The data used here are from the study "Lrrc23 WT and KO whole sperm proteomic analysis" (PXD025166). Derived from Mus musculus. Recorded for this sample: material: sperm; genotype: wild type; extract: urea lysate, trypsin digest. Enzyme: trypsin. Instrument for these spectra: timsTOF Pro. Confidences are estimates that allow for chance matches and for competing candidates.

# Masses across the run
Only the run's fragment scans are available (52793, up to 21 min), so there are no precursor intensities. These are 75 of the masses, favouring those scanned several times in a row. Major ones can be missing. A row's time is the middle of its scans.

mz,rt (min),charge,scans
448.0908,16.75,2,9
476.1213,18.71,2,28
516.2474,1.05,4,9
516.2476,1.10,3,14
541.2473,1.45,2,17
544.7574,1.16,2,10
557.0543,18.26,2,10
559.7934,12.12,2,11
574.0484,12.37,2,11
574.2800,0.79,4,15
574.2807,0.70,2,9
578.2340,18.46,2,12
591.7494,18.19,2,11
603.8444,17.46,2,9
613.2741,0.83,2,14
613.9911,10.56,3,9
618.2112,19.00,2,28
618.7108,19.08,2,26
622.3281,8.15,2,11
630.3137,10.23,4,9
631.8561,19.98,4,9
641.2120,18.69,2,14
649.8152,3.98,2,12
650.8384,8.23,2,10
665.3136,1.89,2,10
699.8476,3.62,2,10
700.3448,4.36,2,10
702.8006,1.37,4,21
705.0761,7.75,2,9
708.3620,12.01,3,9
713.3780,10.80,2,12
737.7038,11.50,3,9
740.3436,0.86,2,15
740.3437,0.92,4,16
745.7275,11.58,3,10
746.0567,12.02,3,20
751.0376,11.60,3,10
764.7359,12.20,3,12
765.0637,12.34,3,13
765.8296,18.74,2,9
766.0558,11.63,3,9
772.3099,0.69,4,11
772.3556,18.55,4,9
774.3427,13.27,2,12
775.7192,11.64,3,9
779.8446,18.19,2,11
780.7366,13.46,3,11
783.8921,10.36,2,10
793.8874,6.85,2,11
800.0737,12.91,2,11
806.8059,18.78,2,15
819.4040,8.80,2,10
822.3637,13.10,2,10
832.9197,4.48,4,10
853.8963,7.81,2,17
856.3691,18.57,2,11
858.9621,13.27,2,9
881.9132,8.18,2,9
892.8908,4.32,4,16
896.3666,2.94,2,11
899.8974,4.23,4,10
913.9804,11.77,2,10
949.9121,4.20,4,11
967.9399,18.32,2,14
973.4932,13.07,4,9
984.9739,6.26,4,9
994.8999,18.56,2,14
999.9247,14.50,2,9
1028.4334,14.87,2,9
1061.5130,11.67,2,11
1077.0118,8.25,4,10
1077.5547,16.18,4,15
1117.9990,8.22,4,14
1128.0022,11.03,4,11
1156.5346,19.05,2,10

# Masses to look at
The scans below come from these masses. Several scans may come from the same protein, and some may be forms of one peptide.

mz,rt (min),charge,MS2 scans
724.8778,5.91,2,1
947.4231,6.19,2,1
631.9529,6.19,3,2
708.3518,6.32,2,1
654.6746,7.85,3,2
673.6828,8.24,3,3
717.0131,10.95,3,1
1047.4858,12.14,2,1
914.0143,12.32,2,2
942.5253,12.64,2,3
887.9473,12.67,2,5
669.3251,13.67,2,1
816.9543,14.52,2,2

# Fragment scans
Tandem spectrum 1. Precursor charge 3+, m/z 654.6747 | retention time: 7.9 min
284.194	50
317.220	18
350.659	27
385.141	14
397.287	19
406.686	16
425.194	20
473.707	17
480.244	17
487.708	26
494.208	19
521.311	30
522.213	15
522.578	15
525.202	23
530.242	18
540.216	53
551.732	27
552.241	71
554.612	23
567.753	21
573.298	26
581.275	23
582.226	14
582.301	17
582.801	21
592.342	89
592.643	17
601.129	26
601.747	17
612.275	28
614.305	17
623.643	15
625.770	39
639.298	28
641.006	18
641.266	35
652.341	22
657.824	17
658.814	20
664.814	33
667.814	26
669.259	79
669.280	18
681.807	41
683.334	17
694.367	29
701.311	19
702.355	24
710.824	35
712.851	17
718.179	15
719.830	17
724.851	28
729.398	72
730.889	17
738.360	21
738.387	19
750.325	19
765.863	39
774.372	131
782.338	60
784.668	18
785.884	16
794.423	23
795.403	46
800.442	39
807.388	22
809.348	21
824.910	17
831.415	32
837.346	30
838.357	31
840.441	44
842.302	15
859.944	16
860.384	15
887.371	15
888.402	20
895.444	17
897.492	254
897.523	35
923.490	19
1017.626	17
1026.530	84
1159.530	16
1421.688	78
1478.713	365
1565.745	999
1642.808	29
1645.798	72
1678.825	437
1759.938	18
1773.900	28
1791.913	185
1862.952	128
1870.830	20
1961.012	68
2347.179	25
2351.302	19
Peak identities: 284.194 = b3+, 317.220 = y3+, 397.287 = b4+, 521.311 = y5+, 573.298 = y11-H2O++, 582.301 = y11++, 582.801 = y11++ isotope, 592.342 = y6+, 702.355 = y15-H2O++, 729.398 = y7+, 774.372 = y17-H2O++, 800.442 = y8+, 831.415 = y18-NH3++, 897.492 = y9+, 1026.530 = y10+, 1421.688 = y15+, 1478.713 = y16+, 1565.745 = y17+, 1645.798 = b18+, 1678.825 = y18+, 1773.900 = y19-H2O+, 1791.913 = y19+, 1862.952 = y20+
Rank 1: VALLSGGGSGHEPAHAGFIGK [confident, 99%]
Source protein: Triokinase/FMN cyclase (Tkfc, Q8VC30)

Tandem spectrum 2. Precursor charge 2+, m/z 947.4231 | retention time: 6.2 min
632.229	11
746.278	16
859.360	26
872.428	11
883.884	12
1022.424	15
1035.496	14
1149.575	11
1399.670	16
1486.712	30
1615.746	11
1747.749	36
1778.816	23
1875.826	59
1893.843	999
Peak identities: 632.229 = b5+, 746.278 = b6+, 859.360 = b7+, 872.428 = y7+, 1022.424 = b8+, 1035.496 = y8+, 1399.670 = y11+, 1486.712 = y12+, 1615.746 = y13+, 1747.749 = b14+, 1778.816 = y14+, 1893.843 = p+
Rank 1: DYESHNLYTC[Carbamidomethyl]EVVHK [confident, 99%]

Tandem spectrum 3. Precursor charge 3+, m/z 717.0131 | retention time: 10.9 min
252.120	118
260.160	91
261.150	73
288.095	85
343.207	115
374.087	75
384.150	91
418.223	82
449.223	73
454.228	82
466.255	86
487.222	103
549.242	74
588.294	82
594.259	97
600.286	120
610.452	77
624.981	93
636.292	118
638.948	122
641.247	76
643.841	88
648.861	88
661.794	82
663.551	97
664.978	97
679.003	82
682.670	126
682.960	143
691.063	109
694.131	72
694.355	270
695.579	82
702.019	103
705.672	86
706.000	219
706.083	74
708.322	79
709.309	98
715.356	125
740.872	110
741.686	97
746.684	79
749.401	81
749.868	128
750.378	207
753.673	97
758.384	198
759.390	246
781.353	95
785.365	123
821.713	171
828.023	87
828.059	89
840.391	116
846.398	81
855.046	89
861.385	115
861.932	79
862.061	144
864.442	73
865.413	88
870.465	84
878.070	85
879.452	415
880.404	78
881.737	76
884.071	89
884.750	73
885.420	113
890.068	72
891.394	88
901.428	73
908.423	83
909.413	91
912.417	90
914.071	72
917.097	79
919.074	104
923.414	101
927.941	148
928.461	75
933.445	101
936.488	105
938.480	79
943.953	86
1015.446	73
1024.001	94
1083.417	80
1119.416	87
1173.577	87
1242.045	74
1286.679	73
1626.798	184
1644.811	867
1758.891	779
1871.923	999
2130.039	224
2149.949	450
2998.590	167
Peak identities: 487.222 = b4-H2O+, 643.841 = y12++, 679.003 = y18+++, 694.355 = y13++, 749.868 = y14-NH3++, 758.384 = y14++, 879.452 = y16++, 927.941 = y17-NH3++, 936.488 = y17++, 1173.577 = y11+, 1286.679 = y12+, 1626.798 = y15-H2O+, 1644.811 = y15+, 1871.923 = y17+
Rank 1: NYNLEQTLDDHSSSITAIK [fairly confident, 90%]
Source protein: WD repeat-containing protein 62 (Wdr62, Q3U3T8)

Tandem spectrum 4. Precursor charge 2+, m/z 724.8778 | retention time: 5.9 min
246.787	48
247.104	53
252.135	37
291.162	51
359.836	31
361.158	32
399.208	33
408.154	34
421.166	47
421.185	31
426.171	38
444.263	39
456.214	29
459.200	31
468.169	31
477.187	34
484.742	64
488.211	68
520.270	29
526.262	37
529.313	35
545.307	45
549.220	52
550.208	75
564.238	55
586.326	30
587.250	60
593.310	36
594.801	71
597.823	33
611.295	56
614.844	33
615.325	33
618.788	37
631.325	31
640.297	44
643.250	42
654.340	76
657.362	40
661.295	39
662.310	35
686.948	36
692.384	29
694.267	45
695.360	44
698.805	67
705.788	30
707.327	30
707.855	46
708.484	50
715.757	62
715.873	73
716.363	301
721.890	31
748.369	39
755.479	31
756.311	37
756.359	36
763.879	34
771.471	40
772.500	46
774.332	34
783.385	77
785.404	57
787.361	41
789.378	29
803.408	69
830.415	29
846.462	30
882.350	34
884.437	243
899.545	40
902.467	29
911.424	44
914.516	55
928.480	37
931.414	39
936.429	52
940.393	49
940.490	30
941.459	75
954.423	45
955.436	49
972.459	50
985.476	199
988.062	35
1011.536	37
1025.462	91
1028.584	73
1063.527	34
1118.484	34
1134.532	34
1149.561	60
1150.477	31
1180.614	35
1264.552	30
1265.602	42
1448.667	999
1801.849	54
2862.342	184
Peak identities: 421.166 = b3+, 545.307 = y4+, 550.208 = b4+, 715.873 = p-H2O++, 716.363 = p-NH3++, 771.471 = y6+, 774.332 = b6-NH3+, 899.545 = y7+, 1011.536 = y8-NH3+, 1028.584 = y8+
Rank 1: QEYEQLIAK[Carbamidomethyl]NR [doubtful, 35%]
Source protein: Keratin, type I cytoskeletal 9 (KRT9, P35527, Homo sapiens) (or a close relative), a common contaminant, if the peptide is right

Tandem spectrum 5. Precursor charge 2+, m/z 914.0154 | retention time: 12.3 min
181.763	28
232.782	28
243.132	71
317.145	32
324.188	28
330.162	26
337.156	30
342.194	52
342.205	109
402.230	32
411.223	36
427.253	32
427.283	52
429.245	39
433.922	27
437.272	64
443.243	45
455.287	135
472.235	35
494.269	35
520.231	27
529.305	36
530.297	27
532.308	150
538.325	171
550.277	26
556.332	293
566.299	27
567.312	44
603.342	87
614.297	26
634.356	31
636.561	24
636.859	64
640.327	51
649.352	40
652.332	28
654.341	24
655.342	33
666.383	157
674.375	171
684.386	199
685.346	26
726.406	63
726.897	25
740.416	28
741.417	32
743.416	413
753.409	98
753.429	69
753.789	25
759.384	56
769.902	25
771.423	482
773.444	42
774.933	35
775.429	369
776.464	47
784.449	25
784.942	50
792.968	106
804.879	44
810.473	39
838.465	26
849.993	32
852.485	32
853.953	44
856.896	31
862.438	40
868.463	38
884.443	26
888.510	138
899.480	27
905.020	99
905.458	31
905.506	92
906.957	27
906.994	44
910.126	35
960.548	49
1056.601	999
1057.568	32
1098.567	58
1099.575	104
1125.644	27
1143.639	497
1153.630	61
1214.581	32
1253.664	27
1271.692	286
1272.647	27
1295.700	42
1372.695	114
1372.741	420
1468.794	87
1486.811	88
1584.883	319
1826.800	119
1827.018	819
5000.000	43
Peak identities: 243.132 = b2+, 317.145 = internal TQS, 324.188 = b3-H2O+, 342.205 = b3+, 437.272 = b4-H2O+, 455.287 = b4+, 532.308 = y5+, 538.325 = b5-H2O+, 556.332 = b5+, 603.342 = y6+, 666.383 = b6-H2O+, 674.375 = y7+, 684.386 = b6+, 743.416 = y15++, 753.409 = b7-H2O+, 771.423 = b7+, 775.429 = y8+, 784.449 = y16-NH3++, 868.463 = b8+, 888.510 = y9+, 905.020 = p-H2O++, 905.506 = p-NH3++, 1056.601 = y11+, 1125.644 = a11+, 1143.639 = y12+, 1153.630 = b11+, 1253.664 = y13-H2O+, 1271.692 = y13+, 1295.700 = b13+, 1372.741 = y14+, 1468.794 = y15-NH3+, 1584.883 = y16+, 1827.018 = p+
Rank 1: EIVLTQSPAITAASLGQK [confident, 99%]
Source protein: Immunoglobulin kappa variable 4-86 (Igkv4-86, A0A0G2JGE7)

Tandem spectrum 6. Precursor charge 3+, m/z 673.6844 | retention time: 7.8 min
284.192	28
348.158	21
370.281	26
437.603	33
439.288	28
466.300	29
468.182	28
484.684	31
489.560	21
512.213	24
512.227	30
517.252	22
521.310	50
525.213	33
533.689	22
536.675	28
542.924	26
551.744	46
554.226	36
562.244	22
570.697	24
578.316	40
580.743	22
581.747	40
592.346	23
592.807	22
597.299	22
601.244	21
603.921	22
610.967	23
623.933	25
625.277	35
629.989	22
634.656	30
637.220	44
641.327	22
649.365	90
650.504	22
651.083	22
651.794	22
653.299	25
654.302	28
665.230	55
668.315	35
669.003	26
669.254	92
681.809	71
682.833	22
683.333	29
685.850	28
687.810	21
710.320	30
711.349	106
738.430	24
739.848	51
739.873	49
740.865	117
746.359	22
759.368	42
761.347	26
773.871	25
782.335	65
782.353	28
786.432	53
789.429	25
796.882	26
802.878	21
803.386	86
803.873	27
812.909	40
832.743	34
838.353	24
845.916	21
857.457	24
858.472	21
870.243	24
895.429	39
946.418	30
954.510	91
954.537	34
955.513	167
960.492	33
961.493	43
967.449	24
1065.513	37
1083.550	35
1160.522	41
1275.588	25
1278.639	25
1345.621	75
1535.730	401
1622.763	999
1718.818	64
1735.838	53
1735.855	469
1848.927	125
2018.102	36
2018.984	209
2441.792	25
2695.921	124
Peak identities: 284.192 = b3+, 466.300 = b5-H2O+, 521.310 = y5+, 592.346 = y6+, 682.833 = y13++, 683.333 = y13++ isotope, 711.349 = y14++, 739.848 = y15++, 740.865 = b16-H2O++, 759.368 = y16-H2O++, 786.432 = y7+, 802.878 = y17-H2O++, 803.386 = y17-NH3++, 857.457 = y8+, 954.510 = y9+, 960.492 = y20++, 1065.513 = b12+, 1083.550 = y10+, 1535.730 = y16+, 1622.763 = y17+, 1718.818 = y18-NH3+, 1735.855 = y18+, 1848.927 = y19+
Rank 1: VALLSGGGSGHEPAH[Carbamidomethyl]AGFIGK [tentative, 45%] / VALLSGGGSGHEPAHAGFIGK[Carbamidomethyl] [doubtful, 5%]
Localization is not certain.
Source protein: Triokinase/FMN cyclase (Tkfc, Q8VC30), if the peptide is right

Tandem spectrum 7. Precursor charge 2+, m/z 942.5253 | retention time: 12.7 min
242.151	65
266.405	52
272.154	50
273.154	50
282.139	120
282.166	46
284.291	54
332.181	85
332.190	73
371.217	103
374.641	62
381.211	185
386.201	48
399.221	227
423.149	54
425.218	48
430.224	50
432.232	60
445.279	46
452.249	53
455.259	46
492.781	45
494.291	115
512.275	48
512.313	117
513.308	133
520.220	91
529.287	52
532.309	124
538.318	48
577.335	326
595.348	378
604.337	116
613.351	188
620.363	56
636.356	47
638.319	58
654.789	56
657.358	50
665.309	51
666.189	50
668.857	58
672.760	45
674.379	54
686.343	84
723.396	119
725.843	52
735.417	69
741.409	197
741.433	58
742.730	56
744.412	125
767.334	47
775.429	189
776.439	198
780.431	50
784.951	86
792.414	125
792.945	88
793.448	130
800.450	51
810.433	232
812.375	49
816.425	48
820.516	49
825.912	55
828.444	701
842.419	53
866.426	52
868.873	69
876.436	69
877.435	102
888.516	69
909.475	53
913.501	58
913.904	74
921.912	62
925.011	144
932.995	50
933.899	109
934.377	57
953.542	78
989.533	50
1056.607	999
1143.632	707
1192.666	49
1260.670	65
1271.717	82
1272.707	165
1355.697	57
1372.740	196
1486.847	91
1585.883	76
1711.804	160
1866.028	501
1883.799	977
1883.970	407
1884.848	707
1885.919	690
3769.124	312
Compared with scan 5, this peptide measures about 57.02 Da heavier. Shared peaks include scan 5's y5+, y7+, y8+, y9+, y11+, y12+, y13+ and y14+. Shifted by that mass: scan 5's b3+ to 399.221 (b4+ here), b4+ to 512.313 (b5+ here), b5+ to 613.351 (b6+ here), b6+ to 741.409 (b7+ here), b7+ to 828.444 (b8+ here).
Peak identities: 282.139 = b3-H2O+, 332.190 = y3+, 381.211 = b4-H2O+, 386.201 = internal SLGQ, 399.221 = b4+, 445.279 = y4+, 494.291 = b5-H2O+, 512.313 = b5+, 532.309 = y5+, 595.348 = b6-H2O+, 613.351 = b6+, 636.356 = y13++, 657.358 = y7-NH3+, 674.379 = y7+, 723.396 = b7-H2O+, 741.409 = b7+, 775.429 = y8+, 792.945 = y16++, 793.448 = y16++ isotope, 800.450 = a8+, 810.433 = b8-H2O+, 828.444 = b8+, 888.516 = y9+, 1056.607 = y11+, 1143.632 = y12+, 1192.666 = b12-H2O+, 1271.717 = y13+, 1355.697 = y14-NH3+, 1372.740 = y14+
Rank 1: GEIVLTQSPAITAASLGQK [confident, 99%]
Source protein: Immunoglobulin kappa variable 4-86 (Igkv4-86, A0A0G2JGE7)

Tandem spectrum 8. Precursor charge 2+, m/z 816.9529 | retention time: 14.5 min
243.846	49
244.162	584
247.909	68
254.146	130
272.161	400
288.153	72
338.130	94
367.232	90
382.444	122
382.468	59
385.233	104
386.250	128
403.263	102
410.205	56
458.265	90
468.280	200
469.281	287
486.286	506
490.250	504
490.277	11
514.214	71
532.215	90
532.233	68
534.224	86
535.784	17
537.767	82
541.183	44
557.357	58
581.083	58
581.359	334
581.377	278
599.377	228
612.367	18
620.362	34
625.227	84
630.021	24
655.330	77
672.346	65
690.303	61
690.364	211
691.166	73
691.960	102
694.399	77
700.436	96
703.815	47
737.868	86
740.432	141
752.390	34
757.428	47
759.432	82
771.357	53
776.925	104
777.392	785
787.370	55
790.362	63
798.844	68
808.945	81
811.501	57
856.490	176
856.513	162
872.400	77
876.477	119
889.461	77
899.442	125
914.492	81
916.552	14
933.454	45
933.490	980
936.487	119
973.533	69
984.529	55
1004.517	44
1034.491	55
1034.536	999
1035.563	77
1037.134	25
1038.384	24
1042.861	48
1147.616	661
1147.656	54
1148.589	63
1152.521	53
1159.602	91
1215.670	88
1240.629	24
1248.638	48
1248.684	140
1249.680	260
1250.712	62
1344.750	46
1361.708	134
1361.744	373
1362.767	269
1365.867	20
Peak identities: 244.162 = a2+, 254.146 = b2-H2O+, 272.161 = b2+, 288.153 = internal SSL, 367.232 = b3-H2O+, 468.280 = b4-H2O+, 486.286 = b4+, 490.250 = y4+, 581.359 = b5-H2O+, 599.377 = b5+, 672.346 = y6-H2O+, 690.364 = y6+, 700.436 = b6+, 777.392 = y7+, 856.513 = b8+, 876.477 = y8+, 933.490 = y9+, 1034.536 = y10+, 1147.616 = y11+, 1248.684 = y12+, 1361.744 = y13+
Rank 1: [Carbamidomethyl]-TILTLTGVSSLEDVK [leaning, 70%]
Source protein: Glycerol-3-phosphate phosphatase (Pgp, Q8CHP8), if the peptide is right

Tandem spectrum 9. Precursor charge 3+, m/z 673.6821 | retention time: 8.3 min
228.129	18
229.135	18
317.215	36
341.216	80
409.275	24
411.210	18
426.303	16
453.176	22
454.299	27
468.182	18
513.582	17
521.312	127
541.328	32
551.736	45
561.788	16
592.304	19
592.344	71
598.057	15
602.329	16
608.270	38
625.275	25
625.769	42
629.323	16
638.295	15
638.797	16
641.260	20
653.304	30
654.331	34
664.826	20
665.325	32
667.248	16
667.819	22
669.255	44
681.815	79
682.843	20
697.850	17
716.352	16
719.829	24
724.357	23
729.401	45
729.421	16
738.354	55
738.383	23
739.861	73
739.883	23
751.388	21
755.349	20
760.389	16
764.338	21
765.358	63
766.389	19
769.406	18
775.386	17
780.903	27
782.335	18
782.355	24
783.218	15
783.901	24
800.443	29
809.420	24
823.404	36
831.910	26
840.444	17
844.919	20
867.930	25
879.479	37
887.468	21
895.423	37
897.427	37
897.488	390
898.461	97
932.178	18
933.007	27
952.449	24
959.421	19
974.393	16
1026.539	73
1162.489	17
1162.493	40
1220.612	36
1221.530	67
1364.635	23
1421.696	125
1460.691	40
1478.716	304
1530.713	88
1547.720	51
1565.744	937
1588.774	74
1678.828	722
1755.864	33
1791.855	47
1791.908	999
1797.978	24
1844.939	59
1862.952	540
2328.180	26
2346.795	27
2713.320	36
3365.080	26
Against scan 1, the neutral mass is about 57.02 Da heavier. The peaks in common include that scan's y9+, y10+, y15+, y16+, y17+, y18+, y19+ and y20+. Shifted by that mass: scan 1's b3+ to 341.216, b4+ to 454.299.
Peak identities: 317.215 = y3+, 341.216 = b3+, 454.299 = b4+, 521.312 = y5+, 541.328 = b5+, 561.788 = b12++, 592.344 = y6+, 654.331 = y13++, 682.843 = y14++, 729.401 = y7+, 739.861 = y16++, 800.443 = y8+, 887.468 = y19-H2O++, 897.488 = y9+, 1026.539 = y10+, 1220.612 = y12+, 1421.696 = y15+, 1460.691 = y16-H2O+, 1478.716 = y16+, 1547.720 = y17-H2O+, 1565.744 = y17+, 1678.828 = y18+, 1791.908 = y19+, 1844.939 = y20-H2O+, 1862.952 = y20+
Rank 1: [Carbamidomethyl]-VALLSGGGSGHEPAHAGFIGK [leaning, 80%]
Source protein: Triokinase/FMN cyclase (Tkfc, Q8VC30), if the peptide is right

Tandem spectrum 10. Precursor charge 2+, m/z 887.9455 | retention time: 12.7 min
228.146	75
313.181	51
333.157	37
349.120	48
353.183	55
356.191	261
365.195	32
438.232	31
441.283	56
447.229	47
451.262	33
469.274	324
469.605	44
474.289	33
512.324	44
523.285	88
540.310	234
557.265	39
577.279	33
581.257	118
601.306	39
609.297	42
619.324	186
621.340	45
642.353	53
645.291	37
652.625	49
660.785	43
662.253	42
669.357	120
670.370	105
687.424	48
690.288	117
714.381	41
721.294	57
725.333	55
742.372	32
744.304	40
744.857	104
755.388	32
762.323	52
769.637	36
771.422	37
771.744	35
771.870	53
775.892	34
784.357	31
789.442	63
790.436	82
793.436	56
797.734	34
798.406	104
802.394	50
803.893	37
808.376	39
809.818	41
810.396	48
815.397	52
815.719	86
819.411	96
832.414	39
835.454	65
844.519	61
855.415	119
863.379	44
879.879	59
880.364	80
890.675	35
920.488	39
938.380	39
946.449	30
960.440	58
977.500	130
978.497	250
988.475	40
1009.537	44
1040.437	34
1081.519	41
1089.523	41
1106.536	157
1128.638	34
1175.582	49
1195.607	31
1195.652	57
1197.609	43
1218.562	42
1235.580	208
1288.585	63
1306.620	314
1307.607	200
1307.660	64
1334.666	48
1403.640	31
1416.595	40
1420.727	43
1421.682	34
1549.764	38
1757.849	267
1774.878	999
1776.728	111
Peak identities: 356.191 = b4+, 441.283 = a5+, 451.262 = b5-H2O+, 469.274 = b5+, 540.310 = b6+, 609.297 = y11-H2O++, 619.324 = y5+, 645.291 = y12-NH3++, 669.357 = b7+, 771.422 = y7-H2O+, 789.442 = y7+, 798.406 = b8+, 855.415 = b9+, 920.488 = y8+, 977.500 = y9+, 1089.523 = y10-NH3+, 1106.536 = y10+, 1218.562 = y11-NH3+, 1235.580 = y11+, 1288.585 = y12-H2O+, 1306.620 = y12+, 1774.878 = p+
Rank 1: [Carbamidomethyl]-VAGALAEEGMGLEEITK [leaning, 70%]
Source protein: Triokinase/FMN cyclase (Tkfc, Q8VC30), if the peptide is right

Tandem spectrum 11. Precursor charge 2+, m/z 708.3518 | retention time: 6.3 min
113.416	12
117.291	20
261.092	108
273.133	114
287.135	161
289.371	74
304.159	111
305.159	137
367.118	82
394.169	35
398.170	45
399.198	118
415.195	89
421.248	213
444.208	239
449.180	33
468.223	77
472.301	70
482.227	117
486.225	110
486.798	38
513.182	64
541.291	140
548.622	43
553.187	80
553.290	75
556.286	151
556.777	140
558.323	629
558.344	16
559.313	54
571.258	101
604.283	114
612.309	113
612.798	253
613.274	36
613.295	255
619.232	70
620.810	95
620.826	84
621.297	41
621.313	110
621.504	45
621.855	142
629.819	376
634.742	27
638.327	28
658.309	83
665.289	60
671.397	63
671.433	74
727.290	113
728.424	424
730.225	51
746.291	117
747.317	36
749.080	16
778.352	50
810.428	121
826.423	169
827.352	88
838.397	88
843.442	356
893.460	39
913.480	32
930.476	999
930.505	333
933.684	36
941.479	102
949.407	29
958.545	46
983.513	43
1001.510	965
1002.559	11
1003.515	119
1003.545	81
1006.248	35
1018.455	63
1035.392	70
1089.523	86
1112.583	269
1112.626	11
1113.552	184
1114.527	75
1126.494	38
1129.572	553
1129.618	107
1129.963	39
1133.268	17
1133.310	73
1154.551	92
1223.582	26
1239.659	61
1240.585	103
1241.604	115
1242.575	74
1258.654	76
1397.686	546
Peak identities: 287.135 = b3+, 398.170 = b4-NH3+, 399.198 = internal AQQA, 415.195 = b4+, 421.248 = y3+, 468.223 = b5-H2O+, 486.225 = b5+, 541.291 = y4-NH3+, 556.286 = y10-H2O++, 556.777 = y10-NH3++, 558.323 = y4+, 620.810 = y11-NH3++, 621.297 = b12++, 621.313 = y11-NH3++ isotope, 671.397 = y5+, 727.290 = b8-H2O+, 728.424 = y6+, 826.423 = y7-NH3+, 843.442 = y7+, 930.476 = y8+, 983.513 = y9-H2O+, 1001.510 = y9+, 1129.572 = y10+, 1223.582 = b12-H2O+, 1240.585 = y11-NH3+, 1241.604 = b12+
Rank 1: SAQQASDGLHFVR [confident, 99%]
Source protein: WD repeat-containing protein 62 (Wdr62, Q3U3T8)

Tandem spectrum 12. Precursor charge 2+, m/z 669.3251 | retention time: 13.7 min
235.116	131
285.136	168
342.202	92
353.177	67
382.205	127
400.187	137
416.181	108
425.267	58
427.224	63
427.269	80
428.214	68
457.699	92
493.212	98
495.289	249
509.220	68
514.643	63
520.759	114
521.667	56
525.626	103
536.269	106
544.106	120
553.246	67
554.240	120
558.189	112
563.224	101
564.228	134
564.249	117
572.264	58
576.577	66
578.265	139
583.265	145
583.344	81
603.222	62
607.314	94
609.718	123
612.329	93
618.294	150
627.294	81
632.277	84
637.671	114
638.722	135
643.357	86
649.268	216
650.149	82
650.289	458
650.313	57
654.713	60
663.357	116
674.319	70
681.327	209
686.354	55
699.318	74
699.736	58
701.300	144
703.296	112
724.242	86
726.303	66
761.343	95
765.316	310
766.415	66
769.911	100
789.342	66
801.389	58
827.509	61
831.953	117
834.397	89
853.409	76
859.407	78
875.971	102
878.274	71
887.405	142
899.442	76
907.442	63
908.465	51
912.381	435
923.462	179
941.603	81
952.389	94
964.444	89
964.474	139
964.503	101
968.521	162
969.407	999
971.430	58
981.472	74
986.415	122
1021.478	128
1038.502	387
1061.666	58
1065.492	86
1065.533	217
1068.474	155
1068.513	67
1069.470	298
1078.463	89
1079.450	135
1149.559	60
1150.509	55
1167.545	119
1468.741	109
Peak identities: 416.181 = y3+, 553.246 = y4+, 632.277 = y5-H2O+, 650.289 = y5+, 765.316 = y6+, 912.381 = y7+, 969.407 = y8+, 1068.474 = y9+, 1167.545 = y10+
Rank 1: AVVVGFDPHFSY [confident, 99%]
Source protein: Glycerol-3-phosphate phosphatase (Pgp, Q8CHP8)

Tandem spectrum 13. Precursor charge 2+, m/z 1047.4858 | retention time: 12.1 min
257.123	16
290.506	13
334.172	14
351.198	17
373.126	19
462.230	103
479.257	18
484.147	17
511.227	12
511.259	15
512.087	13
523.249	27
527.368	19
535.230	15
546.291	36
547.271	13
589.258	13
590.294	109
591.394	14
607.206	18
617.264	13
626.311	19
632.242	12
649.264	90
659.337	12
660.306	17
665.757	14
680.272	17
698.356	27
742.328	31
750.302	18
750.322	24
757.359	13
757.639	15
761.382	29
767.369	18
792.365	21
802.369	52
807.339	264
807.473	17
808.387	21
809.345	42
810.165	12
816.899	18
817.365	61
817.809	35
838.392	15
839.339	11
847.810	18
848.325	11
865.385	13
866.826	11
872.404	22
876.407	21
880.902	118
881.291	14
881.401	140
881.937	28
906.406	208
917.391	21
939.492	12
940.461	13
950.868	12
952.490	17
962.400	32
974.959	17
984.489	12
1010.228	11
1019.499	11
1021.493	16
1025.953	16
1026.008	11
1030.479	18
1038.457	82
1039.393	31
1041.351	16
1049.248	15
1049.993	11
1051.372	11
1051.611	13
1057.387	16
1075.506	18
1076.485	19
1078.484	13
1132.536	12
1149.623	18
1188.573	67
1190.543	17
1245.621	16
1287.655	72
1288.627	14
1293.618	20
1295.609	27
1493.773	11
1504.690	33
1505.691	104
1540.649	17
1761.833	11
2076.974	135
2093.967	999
Peak identities: 334.172 = b2+, 462.230 = b3+, 535.230 = y4+, 590.294 = b4+, 632.242 = y5-NH3+, 649.264 = y5+, 698.356 = internal PDC[Carbamidomethyl]LLV, 750.322 = y6+, 802.369 = b6+, 807.339 = y7+, 872.404 = y15-NH3++, 880.902 = y15++, 881.401 = y15++ isotope, 906.406 = y8+, 962.400 = b7+, 1019.499 = y9+, 1075.506 = b8+, 1188.573 = b9+, 1287.655 = b10+, 1504.690 = y13+, 2093.967 = p+
Rank 1: [Carbamidomethyl]-YLQQPDC[Carbamidomethyl]LLVGTNMDNR [leaning, 75%]
Source protein: Glycerol-3-phosphate phosphatase (Pgp, Q8CHP8), if the peptide is right

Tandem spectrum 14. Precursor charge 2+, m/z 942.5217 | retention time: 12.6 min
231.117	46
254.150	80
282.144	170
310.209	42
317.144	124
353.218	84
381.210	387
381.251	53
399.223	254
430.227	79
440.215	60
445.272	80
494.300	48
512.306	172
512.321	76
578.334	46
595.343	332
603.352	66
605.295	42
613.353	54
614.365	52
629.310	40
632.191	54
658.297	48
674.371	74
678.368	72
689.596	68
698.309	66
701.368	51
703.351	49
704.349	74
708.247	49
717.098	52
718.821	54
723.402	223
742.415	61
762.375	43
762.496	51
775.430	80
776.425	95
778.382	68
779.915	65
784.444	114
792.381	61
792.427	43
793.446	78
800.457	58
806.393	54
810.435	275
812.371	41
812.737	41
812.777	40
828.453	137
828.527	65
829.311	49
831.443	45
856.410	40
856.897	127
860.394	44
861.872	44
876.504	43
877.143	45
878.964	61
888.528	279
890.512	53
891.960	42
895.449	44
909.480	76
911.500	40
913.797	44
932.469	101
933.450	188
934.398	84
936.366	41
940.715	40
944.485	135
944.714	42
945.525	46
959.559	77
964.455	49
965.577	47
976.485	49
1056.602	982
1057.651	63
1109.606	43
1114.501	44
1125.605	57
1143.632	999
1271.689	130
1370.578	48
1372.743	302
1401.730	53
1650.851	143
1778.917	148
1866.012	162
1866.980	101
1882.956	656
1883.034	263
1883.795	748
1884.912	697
Same precursor as scan 7 and at about the same time. The peaks in common include that scan's b8+, y4+, y7+, y8+, y11+, y12+, y13+ and y14+.
Peak identities: 282.144 = b3-H2O+, 317.144 = internal TQS, 381.210 = b4-H2O+, 399.223 = b4+, 430.227 = internal LTQS, 445.272 = y4+, 494.300 = b5-H2O+, 512.306 = b5+, 595.343 = b6-H2O+, 603.352 = y6+, 613.353 = b6+, 674.371 = y7+, 678.368 = y14-NH3++, 723.402 = b7-H2O+, 775.430 = y8+, 784.444 = y16-NH3++, 810.435 = b8-H2O+, 828.453 = b8+, 959.559 = y10+, 1056.602 = y11+, 1109.606 = b11+, 1143.632 = y12+, 1271.689 = y13+, 1372.743 = y14+
Rank 1: GEIVLTQSPAITAASLGQK [confident, 99%]
Source protein: Immunoglobulin kappa variable 4-86 (Igkv4-86, A0A0G2JGE7)

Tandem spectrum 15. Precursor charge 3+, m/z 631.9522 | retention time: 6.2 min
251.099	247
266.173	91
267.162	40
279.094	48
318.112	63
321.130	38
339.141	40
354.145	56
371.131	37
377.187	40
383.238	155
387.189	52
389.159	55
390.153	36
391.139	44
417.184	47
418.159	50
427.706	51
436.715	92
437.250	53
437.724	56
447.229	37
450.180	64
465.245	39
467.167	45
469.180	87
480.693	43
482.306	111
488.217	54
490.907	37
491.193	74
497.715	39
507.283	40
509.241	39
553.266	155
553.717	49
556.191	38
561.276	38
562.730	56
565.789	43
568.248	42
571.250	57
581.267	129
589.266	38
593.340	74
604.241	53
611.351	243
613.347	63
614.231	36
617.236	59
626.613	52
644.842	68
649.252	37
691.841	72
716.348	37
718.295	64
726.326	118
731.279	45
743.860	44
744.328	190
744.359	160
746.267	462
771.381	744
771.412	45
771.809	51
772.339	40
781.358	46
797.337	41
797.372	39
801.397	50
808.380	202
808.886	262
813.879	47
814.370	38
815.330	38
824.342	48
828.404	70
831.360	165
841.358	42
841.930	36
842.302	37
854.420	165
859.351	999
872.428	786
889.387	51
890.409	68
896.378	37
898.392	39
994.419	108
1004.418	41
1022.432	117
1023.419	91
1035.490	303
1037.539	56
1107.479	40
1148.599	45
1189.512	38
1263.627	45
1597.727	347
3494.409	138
Same neutral mass as scan 2, at another charge and at about the same time. Recurring here: scan 2's b6+, b7+, b8+, y7+ and y8+.
Peak identities: 251.099 = a2+, 279.094 = b2+, 321.130 = internal SHN-H2O, 339.141 = internal SHN, 377.187 = y6-H2O++, 383.238 = y3+, 427.706 = y7-H2O++, 436.715 = y7++, 465.245 = internal EVVH, 482.306 = y4+, 488.217 = internal C[Carbamidomethyl]EVV, 509.241 = y8-H2O++, 553.717 = b9-NH3++, 565.789 = y9-H2O++, 593.340 = y5-H2O+, 611.351 = y5+, 614.231 = b5-H2O+, 691.841 = y11-NH3++, 743.860 = y12++, 746.267 = b6+, 771.381 = y6+, 797.337 = b13-NH3++, 808.380 = y13++, 808.886 = y13++ isotope, 831.360 = a7+, 841.358 = b7-H2O+, 854.420 = y7-H2O+, 859.351 = b7+, 872.428 = y7+, 994.419 = a8+, 1004.418 = b8-H2O+, 1022.432 = b8+, 1035.490 = y8+, 1148.599 = y9+, 1597.727 = y13-H2O+
Rank 1: DYESHNLYTC[Carbamidomethyl]EVVHK [confident, 99%]

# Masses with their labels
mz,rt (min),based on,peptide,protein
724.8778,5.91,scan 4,QEYEQLIAK[Carbamidomethyl]NR (only a guess),"KRT9 of Homo sapiens (or a close relative), a contaminant, if the peptide is right"
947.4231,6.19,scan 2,DYESHNLYTC[Carbamidomethyl]EVVHK,-
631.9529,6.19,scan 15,DYESHNLYTC[Carbamidomethyl]EVVHK,-
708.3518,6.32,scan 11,SAQQASDGLHFVR,Wdr62
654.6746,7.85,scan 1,VALLSGGGSGHEPAHAGFIGK,Tkfc
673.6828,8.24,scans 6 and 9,[Carbamidomethyl]-VALLSGGGSGHEPAHAGFIGK (uncertain),"Tkfc, if the peptide is right"
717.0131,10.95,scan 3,NYNLEQTLDDHSSSITAIK,Wdr62
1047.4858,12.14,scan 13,[Carbamidomethyl]-YLQQPDC[Carbamidomethyl]LLVGTNMDNR (uncertain),"Pgp, if the peptide is right"
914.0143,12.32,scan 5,EIVLTQSPAITAASLGQK,Igkv4-86
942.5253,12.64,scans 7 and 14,GEIVLTQSPAITAASLGQK,Igkv4-86
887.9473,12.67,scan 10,[Carbamidomethyl]-VAGALAEEGMGLEEITK (uncertain),"Tkfc, if the peptide is right"
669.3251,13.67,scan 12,AVVVGFDPHFSY,Pgp
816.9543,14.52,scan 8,[Carbamidomethyl]-TILTLTGVSSLEDVK (uncertain),"Pgp, if the peptide is right"

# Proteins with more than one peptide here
- Scans 3 and 11: 2 peptides of WD repeat-containing protein 62 (Wdr62, Q3U3T8). These scans cover residues 569-587 and 609-621 of its 1523 residues.
- Scans 5, 7 and 14: 2 peptides of Immunoglobulin kappa variable 4-86 (Igkv4-86, A0A0G2JGE7). These scans cover residues 20-38 of its 114 residues.